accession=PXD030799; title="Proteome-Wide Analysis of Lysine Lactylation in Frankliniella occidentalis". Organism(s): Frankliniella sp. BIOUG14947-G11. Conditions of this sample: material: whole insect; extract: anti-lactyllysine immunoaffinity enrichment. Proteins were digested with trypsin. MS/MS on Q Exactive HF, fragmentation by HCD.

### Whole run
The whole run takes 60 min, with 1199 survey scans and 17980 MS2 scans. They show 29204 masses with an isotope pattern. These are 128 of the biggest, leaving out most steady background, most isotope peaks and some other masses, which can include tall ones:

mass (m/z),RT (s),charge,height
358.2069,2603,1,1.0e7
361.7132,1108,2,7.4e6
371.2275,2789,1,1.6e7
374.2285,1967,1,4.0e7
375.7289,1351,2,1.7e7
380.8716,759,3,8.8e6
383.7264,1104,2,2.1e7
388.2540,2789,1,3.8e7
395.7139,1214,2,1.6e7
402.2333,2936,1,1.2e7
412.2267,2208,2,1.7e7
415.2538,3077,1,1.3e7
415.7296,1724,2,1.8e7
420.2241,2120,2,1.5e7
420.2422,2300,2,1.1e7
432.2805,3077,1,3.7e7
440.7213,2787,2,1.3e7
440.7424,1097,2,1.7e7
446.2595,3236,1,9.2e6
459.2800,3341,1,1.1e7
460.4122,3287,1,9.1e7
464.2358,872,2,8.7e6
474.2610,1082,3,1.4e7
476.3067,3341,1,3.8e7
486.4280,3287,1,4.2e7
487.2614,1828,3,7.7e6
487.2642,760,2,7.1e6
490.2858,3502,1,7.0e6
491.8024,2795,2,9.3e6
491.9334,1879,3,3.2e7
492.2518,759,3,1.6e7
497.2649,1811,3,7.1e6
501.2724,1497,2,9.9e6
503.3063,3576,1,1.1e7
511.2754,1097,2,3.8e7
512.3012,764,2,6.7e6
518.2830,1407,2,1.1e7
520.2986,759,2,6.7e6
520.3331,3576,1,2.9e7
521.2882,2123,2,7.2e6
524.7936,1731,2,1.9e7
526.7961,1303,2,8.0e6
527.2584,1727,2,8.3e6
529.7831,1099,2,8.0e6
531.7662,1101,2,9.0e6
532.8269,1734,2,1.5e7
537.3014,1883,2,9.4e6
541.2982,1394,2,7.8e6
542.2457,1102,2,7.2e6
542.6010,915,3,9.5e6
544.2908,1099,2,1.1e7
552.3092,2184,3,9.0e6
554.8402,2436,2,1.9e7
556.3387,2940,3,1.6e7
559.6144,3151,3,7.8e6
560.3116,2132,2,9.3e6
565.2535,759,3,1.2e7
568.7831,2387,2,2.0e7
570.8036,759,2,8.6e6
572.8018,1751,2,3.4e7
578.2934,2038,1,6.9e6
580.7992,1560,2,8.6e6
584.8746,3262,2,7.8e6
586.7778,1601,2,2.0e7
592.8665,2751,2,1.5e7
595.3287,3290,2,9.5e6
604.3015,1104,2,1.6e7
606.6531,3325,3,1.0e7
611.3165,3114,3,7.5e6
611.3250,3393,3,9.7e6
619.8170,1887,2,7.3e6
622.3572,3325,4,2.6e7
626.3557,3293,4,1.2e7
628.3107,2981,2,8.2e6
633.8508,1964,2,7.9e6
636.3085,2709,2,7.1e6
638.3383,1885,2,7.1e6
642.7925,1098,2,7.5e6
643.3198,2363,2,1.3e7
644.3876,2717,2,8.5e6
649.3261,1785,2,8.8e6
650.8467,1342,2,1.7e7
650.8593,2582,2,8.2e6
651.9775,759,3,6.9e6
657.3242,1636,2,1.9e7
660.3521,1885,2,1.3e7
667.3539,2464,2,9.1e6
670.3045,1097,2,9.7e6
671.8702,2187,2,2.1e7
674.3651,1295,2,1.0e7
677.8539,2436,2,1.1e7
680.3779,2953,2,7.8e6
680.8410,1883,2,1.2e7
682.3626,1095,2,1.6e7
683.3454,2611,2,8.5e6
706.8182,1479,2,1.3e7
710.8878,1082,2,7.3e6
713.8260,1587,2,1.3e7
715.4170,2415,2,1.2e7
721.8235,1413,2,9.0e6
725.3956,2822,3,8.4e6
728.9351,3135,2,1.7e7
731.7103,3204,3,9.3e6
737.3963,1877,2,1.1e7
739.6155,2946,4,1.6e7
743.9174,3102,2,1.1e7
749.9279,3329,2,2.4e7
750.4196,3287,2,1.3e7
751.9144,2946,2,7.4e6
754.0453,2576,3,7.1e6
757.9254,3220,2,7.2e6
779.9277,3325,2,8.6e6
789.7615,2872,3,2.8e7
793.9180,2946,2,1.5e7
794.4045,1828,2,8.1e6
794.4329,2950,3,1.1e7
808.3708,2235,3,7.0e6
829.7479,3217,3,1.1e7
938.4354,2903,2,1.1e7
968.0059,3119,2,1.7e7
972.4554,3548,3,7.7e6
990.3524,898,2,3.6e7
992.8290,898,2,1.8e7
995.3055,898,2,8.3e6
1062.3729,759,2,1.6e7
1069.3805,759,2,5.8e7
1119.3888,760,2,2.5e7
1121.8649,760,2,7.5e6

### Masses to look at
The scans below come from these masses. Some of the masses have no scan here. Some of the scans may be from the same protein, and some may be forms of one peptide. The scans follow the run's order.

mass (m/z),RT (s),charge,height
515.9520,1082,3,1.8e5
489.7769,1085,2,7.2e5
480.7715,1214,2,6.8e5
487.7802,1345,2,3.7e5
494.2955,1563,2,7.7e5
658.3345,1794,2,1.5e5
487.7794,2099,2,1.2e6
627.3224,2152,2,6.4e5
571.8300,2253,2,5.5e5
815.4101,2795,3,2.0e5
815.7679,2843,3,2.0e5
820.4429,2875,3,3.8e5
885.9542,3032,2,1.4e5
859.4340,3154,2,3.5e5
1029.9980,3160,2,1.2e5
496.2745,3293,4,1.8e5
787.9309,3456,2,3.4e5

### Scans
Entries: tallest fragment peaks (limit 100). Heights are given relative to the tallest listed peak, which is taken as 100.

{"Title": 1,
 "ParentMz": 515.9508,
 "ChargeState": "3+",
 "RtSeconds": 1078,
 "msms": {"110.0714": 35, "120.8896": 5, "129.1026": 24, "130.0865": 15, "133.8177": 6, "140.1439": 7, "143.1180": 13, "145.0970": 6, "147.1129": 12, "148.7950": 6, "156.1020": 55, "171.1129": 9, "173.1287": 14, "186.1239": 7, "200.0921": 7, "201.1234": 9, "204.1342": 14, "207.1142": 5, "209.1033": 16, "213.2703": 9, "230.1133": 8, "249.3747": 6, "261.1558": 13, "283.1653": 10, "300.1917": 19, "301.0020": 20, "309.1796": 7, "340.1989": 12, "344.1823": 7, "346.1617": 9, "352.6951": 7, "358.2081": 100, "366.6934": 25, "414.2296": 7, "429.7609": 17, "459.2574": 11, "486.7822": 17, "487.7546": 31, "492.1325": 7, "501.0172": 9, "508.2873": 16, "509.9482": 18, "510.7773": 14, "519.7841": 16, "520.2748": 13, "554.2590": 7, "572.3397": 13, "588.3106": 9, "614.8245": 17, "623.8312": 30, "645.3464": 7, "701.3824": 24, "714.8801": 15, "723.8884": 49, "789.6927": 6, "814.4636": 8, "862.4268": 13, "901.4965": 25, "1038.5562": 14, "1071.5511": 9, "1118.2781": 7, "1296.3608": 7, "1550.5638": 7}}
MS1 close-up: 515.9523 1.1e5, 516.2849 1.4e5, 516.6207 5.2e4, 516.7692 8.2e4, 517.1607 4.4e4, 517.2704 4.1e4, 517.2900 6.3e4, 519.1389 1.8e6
Top hit: VK(+72.02)AHHSLELTPGGK (good, 90%)
Marked peaks: 147.1129 [y(1)], 204.1342 [y(2)], 261.1558 [y(3)], 358.2081 [y(4)], 459.2574 [y(5)], 572.3397 [y(6)], 701.3824 [y(7)], 814.4636 [y(8)], 901.4965 [y(9)], 1038.5562 [y(10)], 519.7841 [y(10)(2+)], 588.3106 [y(11)(2+)], 623.8312 [y(12)(2+)], 723.8884 [y(13)(2+)], 300.1917 [b(2)], 508.2873 [b(4)], 645.3464 [b(5)], 366.6934 [b(6)(2+)], 487.7546 [b(8)(2+)], 129.1026 [y(1)-18], 130.0865 [y(1)-17], 186.1239 [y(2)-18], 340.1989 [y(4)-18], 510.7773 [y(10)-18(2+)], 614.8245 [y(12)-18(2+)], 714.8801 [y(13)-18(2+)], 283.1653 [b(2)-17], 414.2296 [b(7)-18(2+)], 509.9482 [parent-18(3+)], 173.1287 [int. SL-28], 201.1234 [int. SL], 209.1033 [int. AH], 344.1823 [int. ELT], 346.1617 [int. AHH], 110.0714 [imm(H)]

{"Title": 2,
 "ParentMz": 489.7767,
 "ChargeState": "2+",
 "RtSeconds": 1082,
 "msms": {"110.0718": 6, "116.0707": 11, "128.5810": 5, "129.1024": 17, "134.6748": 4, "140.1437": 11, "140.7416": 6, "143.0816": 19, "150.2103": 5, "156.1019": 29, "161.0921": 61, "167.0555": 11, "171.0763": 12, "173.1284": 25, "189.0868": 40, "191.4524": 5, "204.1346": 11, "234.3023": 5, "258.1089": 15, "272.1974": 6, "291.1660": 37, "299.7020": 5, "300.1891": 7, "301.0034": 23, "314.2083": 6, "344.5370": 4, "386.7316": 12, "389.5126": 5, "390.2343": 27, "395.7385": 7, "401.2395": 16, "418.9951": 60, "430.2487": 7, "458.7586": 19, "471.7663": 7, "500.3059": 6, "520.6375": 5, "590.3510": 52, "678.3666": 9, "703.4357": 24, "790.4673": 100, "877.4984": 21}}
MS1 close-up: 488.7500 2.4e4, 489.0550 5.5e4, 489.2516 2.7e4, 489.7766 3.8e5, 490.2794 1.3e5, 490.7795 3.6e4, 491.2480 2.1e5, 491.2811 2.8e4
Top hit: TSSLK(+72.02)VSGK (good, 90%)
Marked peaks: 204.1346 [y(2)], 291.1660 [y(3)], 390.2343 [y(4)], 590.3510 [y(5)], 703.4357 [y(6)], 790.4673 [y(7)], 395.7385 [y(7)(2+)], 877.4984 [y(8)], 189.0868 [b(2)], 129.1024 [y(1)-18], 386.7316 [y(7)-18(2+)], 430.2487 [y(8)-18(2+)], 171.0763 [b(2)-18], 258.1089 [b(3)-18], 161.0921 [a(2)], 272.1974 [int. K(+72.02)V-28], 300.1891 [int. K(+72.02)V], 314.2083 [int. LK(+72.02)], 401.2395 [int. SLK(+72.02)], 500.3059 [int. SLK(+72.02)V]

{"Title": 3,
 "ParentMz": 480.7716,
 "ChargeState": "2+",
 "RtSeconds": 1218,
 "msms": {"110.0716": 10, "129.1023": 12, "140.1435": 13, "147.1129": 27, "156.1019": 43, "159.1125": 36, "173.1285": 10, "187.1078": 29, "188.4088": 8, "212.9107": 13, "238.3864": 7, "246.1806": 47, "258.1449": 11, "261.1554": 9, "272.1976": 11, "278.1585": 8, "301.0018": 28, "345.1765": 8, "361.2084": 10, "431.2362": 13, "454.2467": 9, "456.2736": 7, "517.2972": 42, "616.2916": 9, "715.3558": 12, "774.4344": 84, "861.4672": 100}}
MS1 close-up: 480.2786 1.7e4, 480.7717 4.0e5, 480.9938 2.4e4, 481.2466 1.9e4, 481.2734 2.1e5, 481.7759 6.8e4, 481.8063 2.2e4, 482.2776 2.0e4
Top hit: VSGK(+72.02)GVDVK (good, 85%)
Marked peaks: 147.1129 [y(1)], 246.1806 [y(2)], 361.2084 [y(3)], 517.2972 [y(5)], 774.4344 [y(7)], 861.4672 [y(8)], 431.2362 [y(8)(2+)], 187.1078 [b(2)], 715.3558 [b(7)], 129.1023 [y(1)-18], 159.1125 [a(2)], 258.1449 [int. GK(+72.02)], 345.1765 [int. SGK(+72.02)]

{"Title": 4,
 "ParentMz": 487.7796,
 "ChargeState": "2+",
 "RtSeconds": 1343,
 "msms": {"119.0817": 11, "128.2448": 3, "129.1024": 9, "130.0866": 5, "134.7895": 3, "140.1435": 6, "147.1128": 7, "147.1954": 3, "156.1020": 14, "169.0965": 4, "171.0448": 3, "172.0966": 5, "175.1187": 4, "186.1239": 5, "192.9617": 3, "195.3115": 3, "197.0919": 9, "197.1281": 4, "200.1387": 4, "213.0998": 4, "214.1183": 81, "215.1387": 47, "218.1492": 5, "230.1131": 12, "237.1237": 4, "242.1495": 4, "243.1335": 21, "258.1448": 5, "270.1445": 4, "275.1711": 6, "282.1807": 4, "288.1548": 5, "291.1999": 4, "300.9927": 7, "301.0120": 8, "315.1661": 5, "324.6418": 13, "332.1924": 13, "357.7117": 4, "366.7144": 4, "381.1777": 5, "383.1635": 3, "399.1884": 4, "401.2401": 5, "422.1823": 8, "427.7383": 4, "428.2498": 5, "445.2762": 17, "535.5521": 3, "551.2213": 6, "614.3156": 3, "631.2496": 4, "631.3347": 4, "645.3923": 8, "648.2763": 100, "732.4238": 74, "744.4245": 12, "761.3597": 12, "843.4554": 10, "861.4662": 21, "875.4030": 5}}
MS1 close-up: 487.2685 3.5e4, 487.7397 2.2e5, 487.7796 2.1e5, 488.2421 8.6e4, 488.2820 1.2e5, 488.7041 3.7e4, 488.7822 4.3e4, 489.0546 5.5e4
Top hit: LESK(+72.02)LNAK (good, 90%)
Marked peaks: 147.1128 [y(1)], 218.1492 [y(2)], 332.1924 [y(3)], 445.2762 [y(4)], 645.3923 [y(5)], 732.4238 [y(6)], 366.7144 [y(6)(2+)], 861.4662 [y(7)], 243.1335 [b(2)], 129.1024 [y(1)-18], 130.0866 [y(1)-17], 200.1387 [y(2)-18], 315.1661 [y(3)-17], 428.2498 [y(4)-17], 357.7117 [y(6)-18(2+)], 843.4554 [y(7)-18], 215.1387 [a(2)], 401.2401 [int. SK(+72.02)L]

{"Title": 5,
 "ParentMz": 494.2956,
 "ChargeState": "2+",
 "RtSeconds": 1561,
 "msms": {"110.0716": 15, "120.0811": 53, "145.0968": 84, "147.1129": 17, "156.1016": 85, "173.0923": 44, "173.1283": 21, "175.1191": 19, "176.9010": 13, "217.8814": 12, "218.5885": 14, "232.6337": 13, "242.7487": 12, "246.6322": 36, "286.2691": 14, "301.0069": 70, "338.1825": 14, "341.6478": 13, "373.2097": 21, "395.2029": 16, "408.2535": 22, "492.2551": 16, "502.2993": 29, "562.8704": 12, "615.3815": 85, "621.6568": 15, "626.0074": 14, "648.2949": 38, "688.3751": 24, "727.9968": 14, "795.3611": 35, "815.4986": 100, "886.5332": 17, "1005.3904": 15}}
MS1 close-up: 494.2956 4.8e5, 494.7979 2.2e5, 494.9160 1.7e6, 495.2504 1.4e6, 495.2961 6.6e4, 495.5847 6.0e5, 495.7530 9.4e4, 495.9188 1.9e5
Top hit: TAK(+72.02)LNGALK (fair, 75%)
Marked peaks: 147.1129 [y(1)], 502.2993 [y(5)], 615.3815 [y(6)], 815.4986 [y(7)], 408.2535 [y(7)(2+)], 886.5332 [y(8)], 173.0923 [b(2)], 373.2097 [b(3)], 145.0968 [a(2)]

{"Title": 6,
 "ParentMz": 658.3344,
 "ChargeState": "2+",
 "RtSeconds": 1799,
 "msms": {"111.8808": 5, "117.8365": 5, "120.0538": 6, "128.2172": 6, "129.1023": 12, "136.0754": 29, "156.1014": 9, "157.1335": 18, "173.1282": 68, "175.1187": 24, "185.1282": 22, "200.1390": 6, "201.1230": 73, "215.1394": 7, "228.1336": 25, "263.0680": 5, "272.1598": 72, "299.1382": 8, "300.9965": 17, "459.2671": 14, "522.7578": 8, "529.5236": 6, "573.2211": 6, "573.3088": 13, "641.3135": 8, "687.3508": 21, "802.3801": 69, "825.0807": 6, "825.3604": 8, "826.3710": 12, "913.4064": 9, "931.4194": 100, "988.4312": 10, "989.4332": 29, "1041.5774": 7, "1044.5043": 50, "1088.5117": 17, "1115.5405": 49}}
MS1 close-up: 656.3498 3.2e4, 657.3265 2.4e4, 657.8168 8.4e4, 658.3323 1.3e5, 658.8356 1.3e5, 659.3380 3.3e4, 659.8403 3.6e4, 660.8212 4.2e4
Top hit: SLALEDNNGGAVR (firm, 99%)
Marked peaks: 175.1187 [y(1)], 459.2671 [y(5)], 573.3088 [y(6)], 687.3508 [y(7)], 802.3801 [y(8)], 931.4194 [y(9)], 1044.5043 [y(10)], 522.7578 [y(10)(2+)], 1115.5405 [y(11)], 201.1230 [b(2)], 272.1598 [b(3)], 913.4064 [y(9)-18], 173.1282 [a(2)], 157.1335 [int. LA-28], 185.1282 [int. LA], 228.1336 [int. GAV]

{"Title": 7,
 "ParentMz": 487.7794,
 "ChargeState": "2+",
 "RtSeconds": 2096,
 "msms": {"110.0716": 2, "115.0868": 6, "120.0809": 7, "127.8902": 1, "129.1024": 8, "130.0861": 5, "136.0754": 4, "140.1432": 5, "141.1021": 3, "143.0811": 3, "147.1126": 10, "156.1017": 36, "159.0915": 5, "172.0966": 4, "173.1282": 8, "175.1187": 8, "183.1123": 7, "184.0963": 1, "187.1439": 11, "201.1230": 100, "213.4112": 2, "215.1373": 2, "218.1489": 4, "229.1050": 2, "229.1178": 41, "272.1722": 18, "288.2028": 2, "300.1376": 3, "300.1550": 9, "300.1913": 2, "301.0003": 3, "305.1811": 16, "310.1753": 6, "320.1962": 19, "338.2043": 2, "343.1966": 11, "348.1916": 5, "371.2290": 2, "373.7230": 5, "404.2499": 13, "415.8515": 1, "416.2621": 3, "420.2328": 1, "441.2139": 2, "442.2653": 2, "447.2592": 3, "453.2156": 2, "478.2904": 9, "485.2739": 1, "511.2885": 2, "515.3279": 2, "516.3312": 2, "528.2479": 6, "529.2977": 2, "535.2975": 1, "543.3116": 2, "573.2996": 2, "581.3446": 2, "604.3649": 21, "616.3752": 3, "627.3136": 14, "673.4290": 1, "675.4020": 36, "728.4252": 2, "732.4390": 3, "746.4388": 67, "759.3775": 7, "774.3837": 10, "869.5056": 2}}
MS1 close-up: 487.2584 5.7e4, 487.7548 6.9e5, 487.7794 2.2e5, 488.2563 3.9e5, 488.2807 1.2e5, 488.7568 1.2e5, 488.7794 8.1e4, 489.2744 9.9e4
Top hit: DLAAK(+72.02)VSAK (fair, 75%)
Marked peaks: 147.1126 [y(1)], 218.1489 [y(2)], 305.1811 [y(3)], 404.2499 [y(4)], 604.3649 [y(5)], 675.4020 [y(6)], 338.2043 [y(6)(2+)], 746.4388 [y(7)], 373.7230 [y(7)(2+)], 229.1178 [b(2)], 300.1550 [b(3)], 129.1024 [y(1)-18], 130.0861 [y(1)-17], 728.4252 [y(7)-18], 201.1230 [a(2)], 115.0868 [int. AA-28], 143.0811 [int. AA], 300.1913 [int. K(+72.02)V], 343.1966 [int. AAK(+72.02)], 371.2290 [int. AK(+72.02)V], 442.2653 [int. AAK(+72.02)V]

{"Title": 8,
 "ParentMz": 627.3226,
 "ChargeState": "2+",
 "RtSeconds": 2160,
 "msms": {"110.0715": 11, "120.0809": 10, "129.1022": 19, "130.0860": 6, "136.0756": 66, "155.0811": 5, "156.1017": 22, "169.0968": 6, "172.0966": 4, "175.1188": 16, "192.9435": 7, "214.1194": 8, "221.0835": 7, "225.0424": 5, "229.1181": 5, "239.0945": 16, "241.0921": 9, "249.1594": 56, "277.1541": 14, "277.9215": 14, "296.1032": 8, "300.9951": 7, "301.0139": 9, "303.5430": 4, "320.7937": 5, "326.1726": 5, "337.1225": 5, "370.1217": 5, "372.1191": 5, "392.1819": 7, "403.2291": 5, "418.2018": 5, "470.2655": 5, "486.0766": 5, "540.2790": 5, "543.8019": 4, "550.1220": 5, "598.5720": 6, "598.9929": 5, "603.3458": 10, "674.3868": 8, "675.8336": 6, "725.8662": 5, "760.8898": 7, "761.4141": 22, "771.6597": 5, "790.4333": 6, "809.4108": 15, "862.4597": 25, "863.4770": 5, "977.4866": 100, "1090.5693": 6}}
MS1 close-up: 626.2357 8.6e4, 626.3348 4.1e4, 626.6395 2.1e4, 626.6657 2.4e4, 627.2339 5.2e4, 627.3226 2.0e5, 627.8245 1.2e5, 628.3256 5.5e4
Top hit: YLDTSAK(+72.02)LDR (good, 90%)
Marked peaks: 175.1188 [y(1)], 403.2291 [y(3)], 603.3458 [y(4)], 674.3868 [y(5)], 761.4141 [y(6)], 862.4597 [y(7)], 977.4866 [y(8)], 1090.5693 [y(9)], 277.1541 [b(2)], 392.1819 [b(3)], 249.1594 [a(2)], 229.1181 [int. LD], 136.0756 [imm(Y)]

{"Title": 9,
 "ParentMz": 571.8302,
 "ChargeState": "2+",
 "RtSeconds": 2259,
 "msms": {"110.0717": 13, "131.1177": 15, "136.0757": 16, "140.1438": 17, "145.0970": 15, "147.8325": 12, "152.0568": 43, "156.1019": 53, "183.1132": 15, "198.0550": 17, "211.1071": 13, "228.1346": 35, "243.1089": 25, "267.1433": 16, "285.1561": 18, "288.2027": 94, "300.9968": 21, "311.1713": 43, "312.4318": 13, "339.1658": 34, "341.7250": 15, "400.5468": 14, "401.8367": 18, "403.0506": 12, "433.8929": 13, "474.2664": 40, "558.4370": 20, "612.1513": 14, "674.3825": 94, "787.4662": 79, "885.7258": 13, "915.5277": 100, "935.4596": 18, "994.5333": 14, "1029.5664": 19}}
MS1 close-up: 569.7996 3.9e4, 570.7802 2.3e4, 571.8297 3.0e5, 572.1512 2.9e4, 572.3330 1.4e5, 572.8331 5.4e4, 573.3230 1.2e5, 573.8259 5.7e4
Top hit: LNGALK(+72.02)ADLR (good, 90%)
Marked peaks: 288.2027 [y(2)], 474.2664 [y(4)], 674.3825 [y(5)], 787.4662 [y(6)], 915.5277 [y(8)], 1029.5664 [y(9)], 228.1346 [b(2)], 285.1561 [b(3)], 211.1071 [b(2)-17], 267.1433 [b(3)-18], 339.1658 [b(4)-17], 243.1089 [int. NGA]

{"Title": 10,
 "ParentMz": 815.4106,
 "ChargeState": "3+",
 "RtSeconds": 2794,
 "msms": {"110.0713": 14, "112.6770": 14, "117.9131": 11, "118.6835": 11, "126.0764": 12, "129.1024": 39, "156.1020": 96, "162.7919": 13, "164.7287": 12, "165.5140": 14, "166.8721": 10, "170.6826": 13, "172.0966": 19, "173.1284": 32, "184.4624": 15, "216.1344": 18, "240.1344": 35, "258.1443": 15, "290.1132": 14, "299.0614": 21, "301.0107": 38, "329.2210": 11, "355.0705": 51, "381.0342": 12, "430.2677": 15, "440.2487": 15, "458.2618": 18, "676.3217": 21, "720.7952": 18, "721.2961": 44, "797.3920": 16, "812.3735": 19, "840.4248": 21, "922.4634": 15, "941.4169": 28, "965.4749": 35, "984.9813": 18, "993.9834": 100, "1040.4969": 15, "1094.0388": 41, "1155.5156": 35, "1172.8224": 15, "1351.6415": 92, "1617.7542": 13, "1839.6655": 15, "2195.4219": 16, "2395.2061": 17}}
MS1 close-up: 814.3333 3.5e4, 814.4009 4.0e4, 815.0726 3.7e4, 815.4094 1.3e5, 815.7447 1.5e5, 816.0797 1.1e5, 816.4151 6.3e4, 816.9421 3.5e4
Top hit: GSIK(+72.02)GSYLSKPVDVEFNSESTK (tentative, 40%)
Marked peaks: 812.3735 [y(7)], 941.4169 [y(8)], 1040.4969 [y(9)], 1155.5156 [y(10)], 1351.6415 [y(12)], 676.3217 [y(12)(2+)], 840.4248 [y(15)(2+)], 993.9834 [y(18)(2+)], 1094.0388 [y(19)(2+)], 258.1443 [b(3)], 458.2618 [b(4)], 129.1024 [y(1)-18], 984.9813 [y(18)-18(2+)], 240.1344 [b(3)-18], 440.2487 [b(4)-18], 430.2677 [a(4)], 216.1344 [int. SK]

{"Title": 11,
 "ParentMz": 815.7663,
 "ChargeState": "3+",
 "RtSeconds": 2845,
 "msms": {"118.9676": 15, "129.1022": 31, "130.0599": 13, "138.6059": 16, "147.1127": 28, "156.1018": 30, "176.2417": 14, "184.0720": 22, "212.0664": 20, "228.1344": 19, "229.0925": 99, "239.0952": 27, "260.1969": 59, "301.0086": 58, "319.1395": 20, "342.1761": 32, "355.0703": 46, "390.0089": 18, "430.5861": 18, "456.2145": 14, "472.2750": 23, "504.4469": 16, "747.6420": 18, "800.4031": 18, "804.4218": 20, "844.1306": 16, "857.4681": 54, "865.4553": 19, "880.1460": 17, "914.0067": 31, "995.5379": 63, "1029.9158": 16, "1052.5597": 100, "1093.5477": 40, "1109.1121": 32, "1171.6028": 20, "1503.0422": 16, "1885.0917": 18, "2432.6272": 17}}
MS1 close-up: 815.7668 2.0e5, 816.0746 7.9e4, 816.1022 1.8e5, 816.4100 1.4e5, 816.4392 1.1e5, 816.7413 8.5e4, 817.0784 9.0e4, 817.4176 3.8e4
Top hit: NNINYLGEHLLK(+58.01)LHQQPDIK (speculative, 35%)
Marked peaks: 147.1127 [y(1)], 260.1969 [y(2)], 472.2750 [y(4)], 865.4553 [y(7)], 857.4681 [y(14)(2+)], 914.0067 [y(15)(2+)], 995.5379 [y(16)(2+)], 1052.5597 [y(17)(2+)], 1109.1121 [y(18)(2+)], 229.0925 [b(2)], 342.1761 [b(3)], 456.2145 [b(4)], 1093.5477 [b(18)(2+)], 129.1022 [y(1)-18], 212.0664 [b(2)-17], 228.1344 [int. NI]

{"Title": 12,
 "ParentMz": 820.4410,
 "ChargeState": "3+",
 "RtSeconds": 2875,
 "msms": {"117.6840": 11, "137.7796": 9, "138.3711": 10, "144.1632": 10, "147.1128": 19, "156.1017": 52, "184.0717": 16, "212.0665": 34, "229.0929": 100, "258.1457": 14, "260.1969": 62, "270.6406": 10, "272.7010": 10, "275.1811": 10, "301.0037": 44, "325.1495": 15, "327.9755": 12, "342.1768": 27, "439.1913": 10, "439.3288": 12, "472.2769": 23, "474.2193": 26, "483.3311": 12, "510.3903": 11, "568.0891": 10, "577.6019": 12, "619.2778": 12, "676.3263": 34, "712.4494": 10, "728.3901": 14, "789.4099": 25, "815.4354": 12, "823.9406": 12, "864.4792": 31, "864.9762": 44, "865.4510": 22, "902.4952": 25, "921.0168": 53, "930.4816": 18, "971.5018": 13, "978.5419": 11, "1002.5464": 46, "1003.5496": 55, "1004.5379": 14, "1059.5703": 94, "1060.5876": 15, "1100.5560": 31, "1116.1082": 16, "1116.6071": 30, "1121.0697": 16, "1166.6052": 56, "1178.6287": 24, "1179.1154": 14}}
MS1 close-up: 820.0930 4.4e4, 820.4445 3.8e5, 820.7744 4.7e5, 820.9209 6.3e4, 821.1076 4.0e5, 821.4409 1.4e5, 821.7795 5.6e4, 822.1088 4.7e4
Top hit: NNINYLGEHLLK(+72.02)LHQQPDIK (fair, 75%)
Marked peaks: 147.1128 [y(1)], 260.1969 [y(2)], 472.2769 [y(4)], 728.3901 [y(6)], 865.4510 [y(7)], 978.5419 [y(8)], 864.4792 [y(14)(2+)], 921.0168 [y(15)(2+)], 1002.5464 [y(16)(2+)], 1059.5703 [y(17)(2+)], 1116.1082 [y(18)(2+)], 229.0929 [b(2)], 342.1768 [b(3)], 619.2778 [b(5)], 930.4816 [b(15)(2+)], 1100.5560 [b(18)(2+)], 212.0665 [b(2)-17], 325.1495 [b(3)-17], 439.1913 [b(4)-17], 789.4099 [b(13)-17(2+)], 864.9762 [y(14)(2+) M+1], 1116.6071 [y(18)(2+) M+1]

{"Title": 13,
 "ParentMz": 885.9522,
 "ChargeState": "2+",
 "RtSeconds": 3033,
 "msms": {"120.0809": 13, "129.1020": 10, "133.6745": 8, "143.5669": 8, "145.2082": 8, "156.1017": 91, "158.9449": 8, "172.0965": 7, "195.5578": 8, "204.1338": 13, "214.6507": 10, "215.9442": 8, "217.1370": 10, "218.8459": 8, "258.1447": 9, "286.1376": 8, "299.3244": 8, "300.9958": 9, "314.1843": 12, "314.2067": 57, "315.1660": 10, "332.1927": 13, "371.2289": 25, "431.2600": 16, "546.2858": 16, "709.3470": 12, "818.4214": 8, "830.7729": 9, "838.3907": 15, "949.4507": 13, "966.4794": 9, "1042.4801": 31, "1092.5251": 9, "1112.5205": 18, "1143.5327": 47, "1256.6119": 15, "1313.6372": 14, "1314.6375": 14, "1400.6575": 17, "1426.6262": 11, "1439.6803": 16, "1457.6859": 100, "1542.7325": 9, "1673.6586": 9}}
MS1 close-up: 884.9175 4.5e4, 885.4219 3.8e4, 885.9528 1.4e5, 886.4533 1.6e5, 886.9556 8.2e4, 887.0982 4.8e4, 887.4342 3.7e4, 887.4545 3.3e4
Top hit: LK(+72.02)GSGLTGFEYDVQGK (good, 90%)
Marked peaks: 204.1338 [y(2)], 332.1927 [y(3)], 431.2600 [y(4)], 546.2858 [y(5)], 709.3470 [y(6)], 838.3907 [y(7)], 1042.4801 [y(9)], 1143.5327 [y(10)], 1256.6119 [y(11)], 1313.6372 [y(12)], 1400.6575 [y(13)], 1457.6859 [y(14)], 314.2067 [b(2)], 371.2289 [b(3)], 129.1020 [y(1)-18], 315.1660 [y(3)-17], 258.1447 [int. K(+72.02)G], 120.0809 [imm(F)], 1314.6375 [y(12) M+1]

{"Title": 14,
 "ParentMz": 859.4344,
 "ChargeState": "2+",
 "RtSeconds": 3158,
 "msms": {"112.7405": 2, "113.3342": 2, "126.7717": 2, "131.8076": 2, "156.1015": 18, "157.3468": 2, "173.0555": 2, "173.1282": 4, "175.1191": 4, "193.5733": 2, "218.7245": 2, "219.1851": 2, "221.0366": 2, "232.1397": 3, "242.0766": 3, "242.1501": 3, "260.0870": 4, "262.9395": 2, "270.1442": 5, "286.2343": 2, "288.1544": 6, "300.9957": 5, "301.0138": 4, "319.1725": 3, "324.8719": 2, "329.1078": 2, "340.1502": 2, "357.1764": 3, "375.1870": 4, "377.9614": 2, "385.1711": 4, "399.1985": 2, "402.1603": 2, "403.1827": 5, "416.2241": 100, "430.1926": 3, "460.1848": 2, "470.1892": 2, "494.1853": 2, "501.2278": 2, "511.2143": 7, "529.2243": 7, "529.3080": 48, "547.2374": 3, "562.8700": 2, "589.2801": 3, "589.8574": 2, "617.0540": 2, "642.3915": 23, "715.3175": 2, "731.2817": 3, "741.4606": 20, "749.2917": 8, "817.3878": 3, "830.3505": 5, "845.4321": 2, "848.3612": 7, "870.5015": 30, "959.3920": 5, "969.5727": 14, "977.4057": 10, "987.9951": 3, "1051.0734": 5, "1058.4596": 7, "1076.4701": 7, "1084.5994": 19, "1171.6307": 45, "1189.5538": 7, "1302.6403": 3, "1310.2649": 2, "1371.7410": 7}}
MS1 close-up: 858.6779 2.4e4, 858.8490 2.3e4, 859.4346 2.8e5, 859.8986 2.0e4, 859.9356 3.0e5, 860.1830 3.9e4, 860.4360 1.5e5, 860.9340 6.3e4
Top hit: DGSSK(+72.02)SDVEVILPSGR (good, 90%)
Marked peaks: 175.1191 [y(1)], 232.1397 [y(2)], 319.1725 [y(3)], 416.2241 [y(4)], 529.3080 [y(5)], 642.3915 [y(6)], 741.4606 [y(7)], 870.5015 [y(8)], 969.5727 [y(9)], 1084.5994 [y(10)], 1171.6307 [y(11)], 1371.7410 [y(12)], 173.0555 [b(2)], 260.0870 [b(3)], 547.2374 [b(5)], 749.2917 [b(7)], 848.3612 [b(8)], 977.4057 [b(9)], 1076.4701 [b(10)], 1189.5538 [b(11)], 1302.6403 [b(12)], 399.1985 [y(4)-17], 242.0766 [b(3)-18], 329.1078 [b(4)-18], 529.2243 [b(5)-18], 731.2817 [b(7)-18], 830.3505 [b(8)-18], 959.3920 [b(9)-18], 1058.4596 [b(10)-18], 270.1442 [int. SK(+72.02)-18], 288.1544 [int. SK(+72.02)], 357.1764 [int. SSK(+72.02)-18], 375.1870 [int. SSK(+72.02)], 385.1711 [int. K(+72.02)SD-18], 403.1827 [int. K(+72.02)SD]

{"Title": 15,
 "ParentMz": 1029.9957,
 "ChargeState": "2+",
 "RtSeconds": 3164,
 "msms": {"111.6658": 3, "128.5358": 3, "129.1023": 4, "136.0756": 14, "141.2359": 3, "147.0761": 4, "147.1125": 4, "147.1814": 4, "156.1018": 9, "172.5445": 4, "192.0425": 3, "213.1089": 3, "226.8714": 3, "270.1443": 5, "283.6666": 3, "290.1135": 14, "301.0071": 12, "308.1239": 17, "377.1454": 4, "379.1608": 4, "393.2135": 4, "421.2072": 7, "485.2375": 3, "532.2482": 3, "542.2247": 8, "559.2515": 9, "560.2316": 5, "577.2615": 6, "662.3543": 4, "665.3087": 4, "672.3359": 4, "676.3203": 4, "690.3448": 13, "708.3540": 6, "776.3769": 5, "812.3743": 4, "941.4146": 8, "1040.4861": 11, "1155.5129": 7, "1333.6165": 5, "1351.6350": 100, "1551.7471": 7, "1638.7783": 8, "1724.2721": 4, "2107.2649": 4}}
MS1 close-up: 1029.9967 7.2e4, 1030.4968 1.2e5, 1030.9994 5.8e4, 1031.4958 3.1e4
Top hit: GSYLSK(+72.02)PVDVEFNSESTK (good, 90%)
Marked peaks: 147.1125 [y(1)], 665.3087 [y(6)], 812.3743 [y(7)], 941.4146 [y(8)], 1040.4861 [y(9)], 1155.5129 [y(10)], 1351.6350 [y(12)], 676.3203 [y(12)(2+)], 1551.7471 [y(13)], 776.3769 [y(13)(2+)], 1638.7783 [y(14)], 308.1239 [b(3)], 421.2072 [b(4)], 708.3540 [b(6)], 129.1023 [y(1)-18], 1333.6165 [y(12)-18], 290.1135 [b(3)-18], 690.3448 [b(6)-18], 393.2135 [a(4)], 136.0756 [imm(Y)]

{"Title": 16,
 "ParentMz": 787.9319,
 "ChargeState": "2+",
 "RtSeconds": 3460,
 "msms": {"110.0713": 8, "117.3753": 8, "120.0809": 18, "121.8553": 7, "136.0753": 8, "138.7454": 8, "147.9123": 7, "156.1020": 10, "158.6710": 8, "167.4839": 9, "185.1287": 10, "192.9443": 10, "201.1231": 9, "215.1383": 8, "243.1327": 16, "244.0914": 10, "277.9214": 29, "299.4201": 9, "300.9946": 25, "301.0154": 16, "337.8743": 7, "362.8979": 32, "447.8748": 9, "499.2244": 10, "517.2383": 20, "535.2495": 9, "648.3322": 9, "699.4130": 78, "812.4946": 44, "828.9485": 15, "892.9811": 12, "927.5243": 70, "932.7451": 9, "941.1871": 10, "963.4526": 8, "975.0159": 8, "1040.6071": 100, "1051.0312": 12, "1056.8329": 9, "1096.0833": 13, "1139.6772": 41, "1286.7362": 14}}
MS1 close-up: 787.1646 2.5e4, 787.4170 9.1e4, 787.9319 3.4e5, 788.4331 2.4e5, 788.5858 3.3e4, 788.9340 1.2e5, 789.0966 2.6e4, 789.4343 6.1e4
Top hit: GSGSFVIDIPK(+72.02)VQR (tentative, 40%)
Marked peaks: 699.4130 [y(5)], 812.4946 [y(6)], 927.5243 [y(7)], 1040.6071 [y(8)], 1139.6772 [y(9)], 1286.7362 [y(10)], 535.2495 [b(6)], 648.3322 [b(7)], 517.2383 [b(6)-18], 120.0809 [imm(F)]

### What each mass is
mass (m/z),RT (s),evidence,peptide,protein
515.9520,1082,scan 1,VK(+72.02)AHHSLELTPGGK,Apolipophorins (A0A9C6UD72)
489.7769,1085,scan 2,TSSLK(+72.02)VSGK,Apolipophorins (A0A9C6UD72)
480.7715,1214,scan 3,VSGK(+72.02)GVDVK,Apolipophorins (A0A9C6UD72)
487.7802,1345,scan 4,LESK(+72.02)LNAK,Apolipophorins (A0A9C6UD72)
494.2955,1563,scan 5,TAK(+72.02)LNGALK (uncertain),"Apolipophorins (A0A9C6UD72), if the peptide is right"
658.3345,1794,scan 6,SLALEDNNGGAVR,Apolipophorins (A0A9C6UD72)
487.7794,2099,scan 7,DLAAK(+72.02)VSAK (uncertain),"Apolipophorins (A0A9C6UD72), if the peptide is right"
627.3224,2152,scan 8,YLDTSAK(+72.02)LDR,Apolipophorins (A0A9C6UD72)
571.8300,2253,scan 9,LNGALK(+72.02)ADLR,Apolipophorins (A0A9C6UD72)
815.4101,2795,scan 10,GSIK(+72.02)GSYLSKPVDVEFNSESTK (only a guess),"Apolipophorins (A0A9C6UD72), if the peptide is right"
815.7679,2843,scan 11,NNINYLGEHLLK(+58.01)LHQQPDIK (only a guess),"Apolipophorins (A0A9C6UD72), if the peptide is right"
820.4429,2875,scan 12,NNINYLGEHLLK(+72.02)LHQQPDIK (uncertain),"Apolipophorins (A0A9C6UD72), if the peptide is right"
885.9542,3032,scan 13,LK(+72.02)GSGLTGFEYDVQGK,Apolipophorins (A0A9C6UD72)
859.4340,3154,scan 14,DGSSK(+72.02)SDVEVILPSGR,Apolipophorins (A0A9C6UD72)
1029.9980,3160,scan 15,GSYLSK(+72.02)PVDVEFNSESTK,Apolipophorins (A0A9C6UD72)
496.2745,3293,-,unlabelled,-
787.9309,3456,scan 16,GSGSFVIDIPK(+72.02)VQR (only a guess),"Apolipophorins (A0A9C6UD72), if the peptide is right"

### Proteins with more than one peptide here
- Scans 1, 2, 3, 4, 6, 8, 9, 13, 14 and 15: 10 peptides of Apolipophorins (LOC113210405, A0A9C6UD72, Frankliniella occidentalis). These scans cover residues 1300-1307, 1343-1356, 1414-1423, 1538-1553, 1576-1602, 1647-1664, 1671-1686 and 1786-1795 of its 3418 residues. Scans 5, 7, 10, 11, 12 and 16 may belong here too.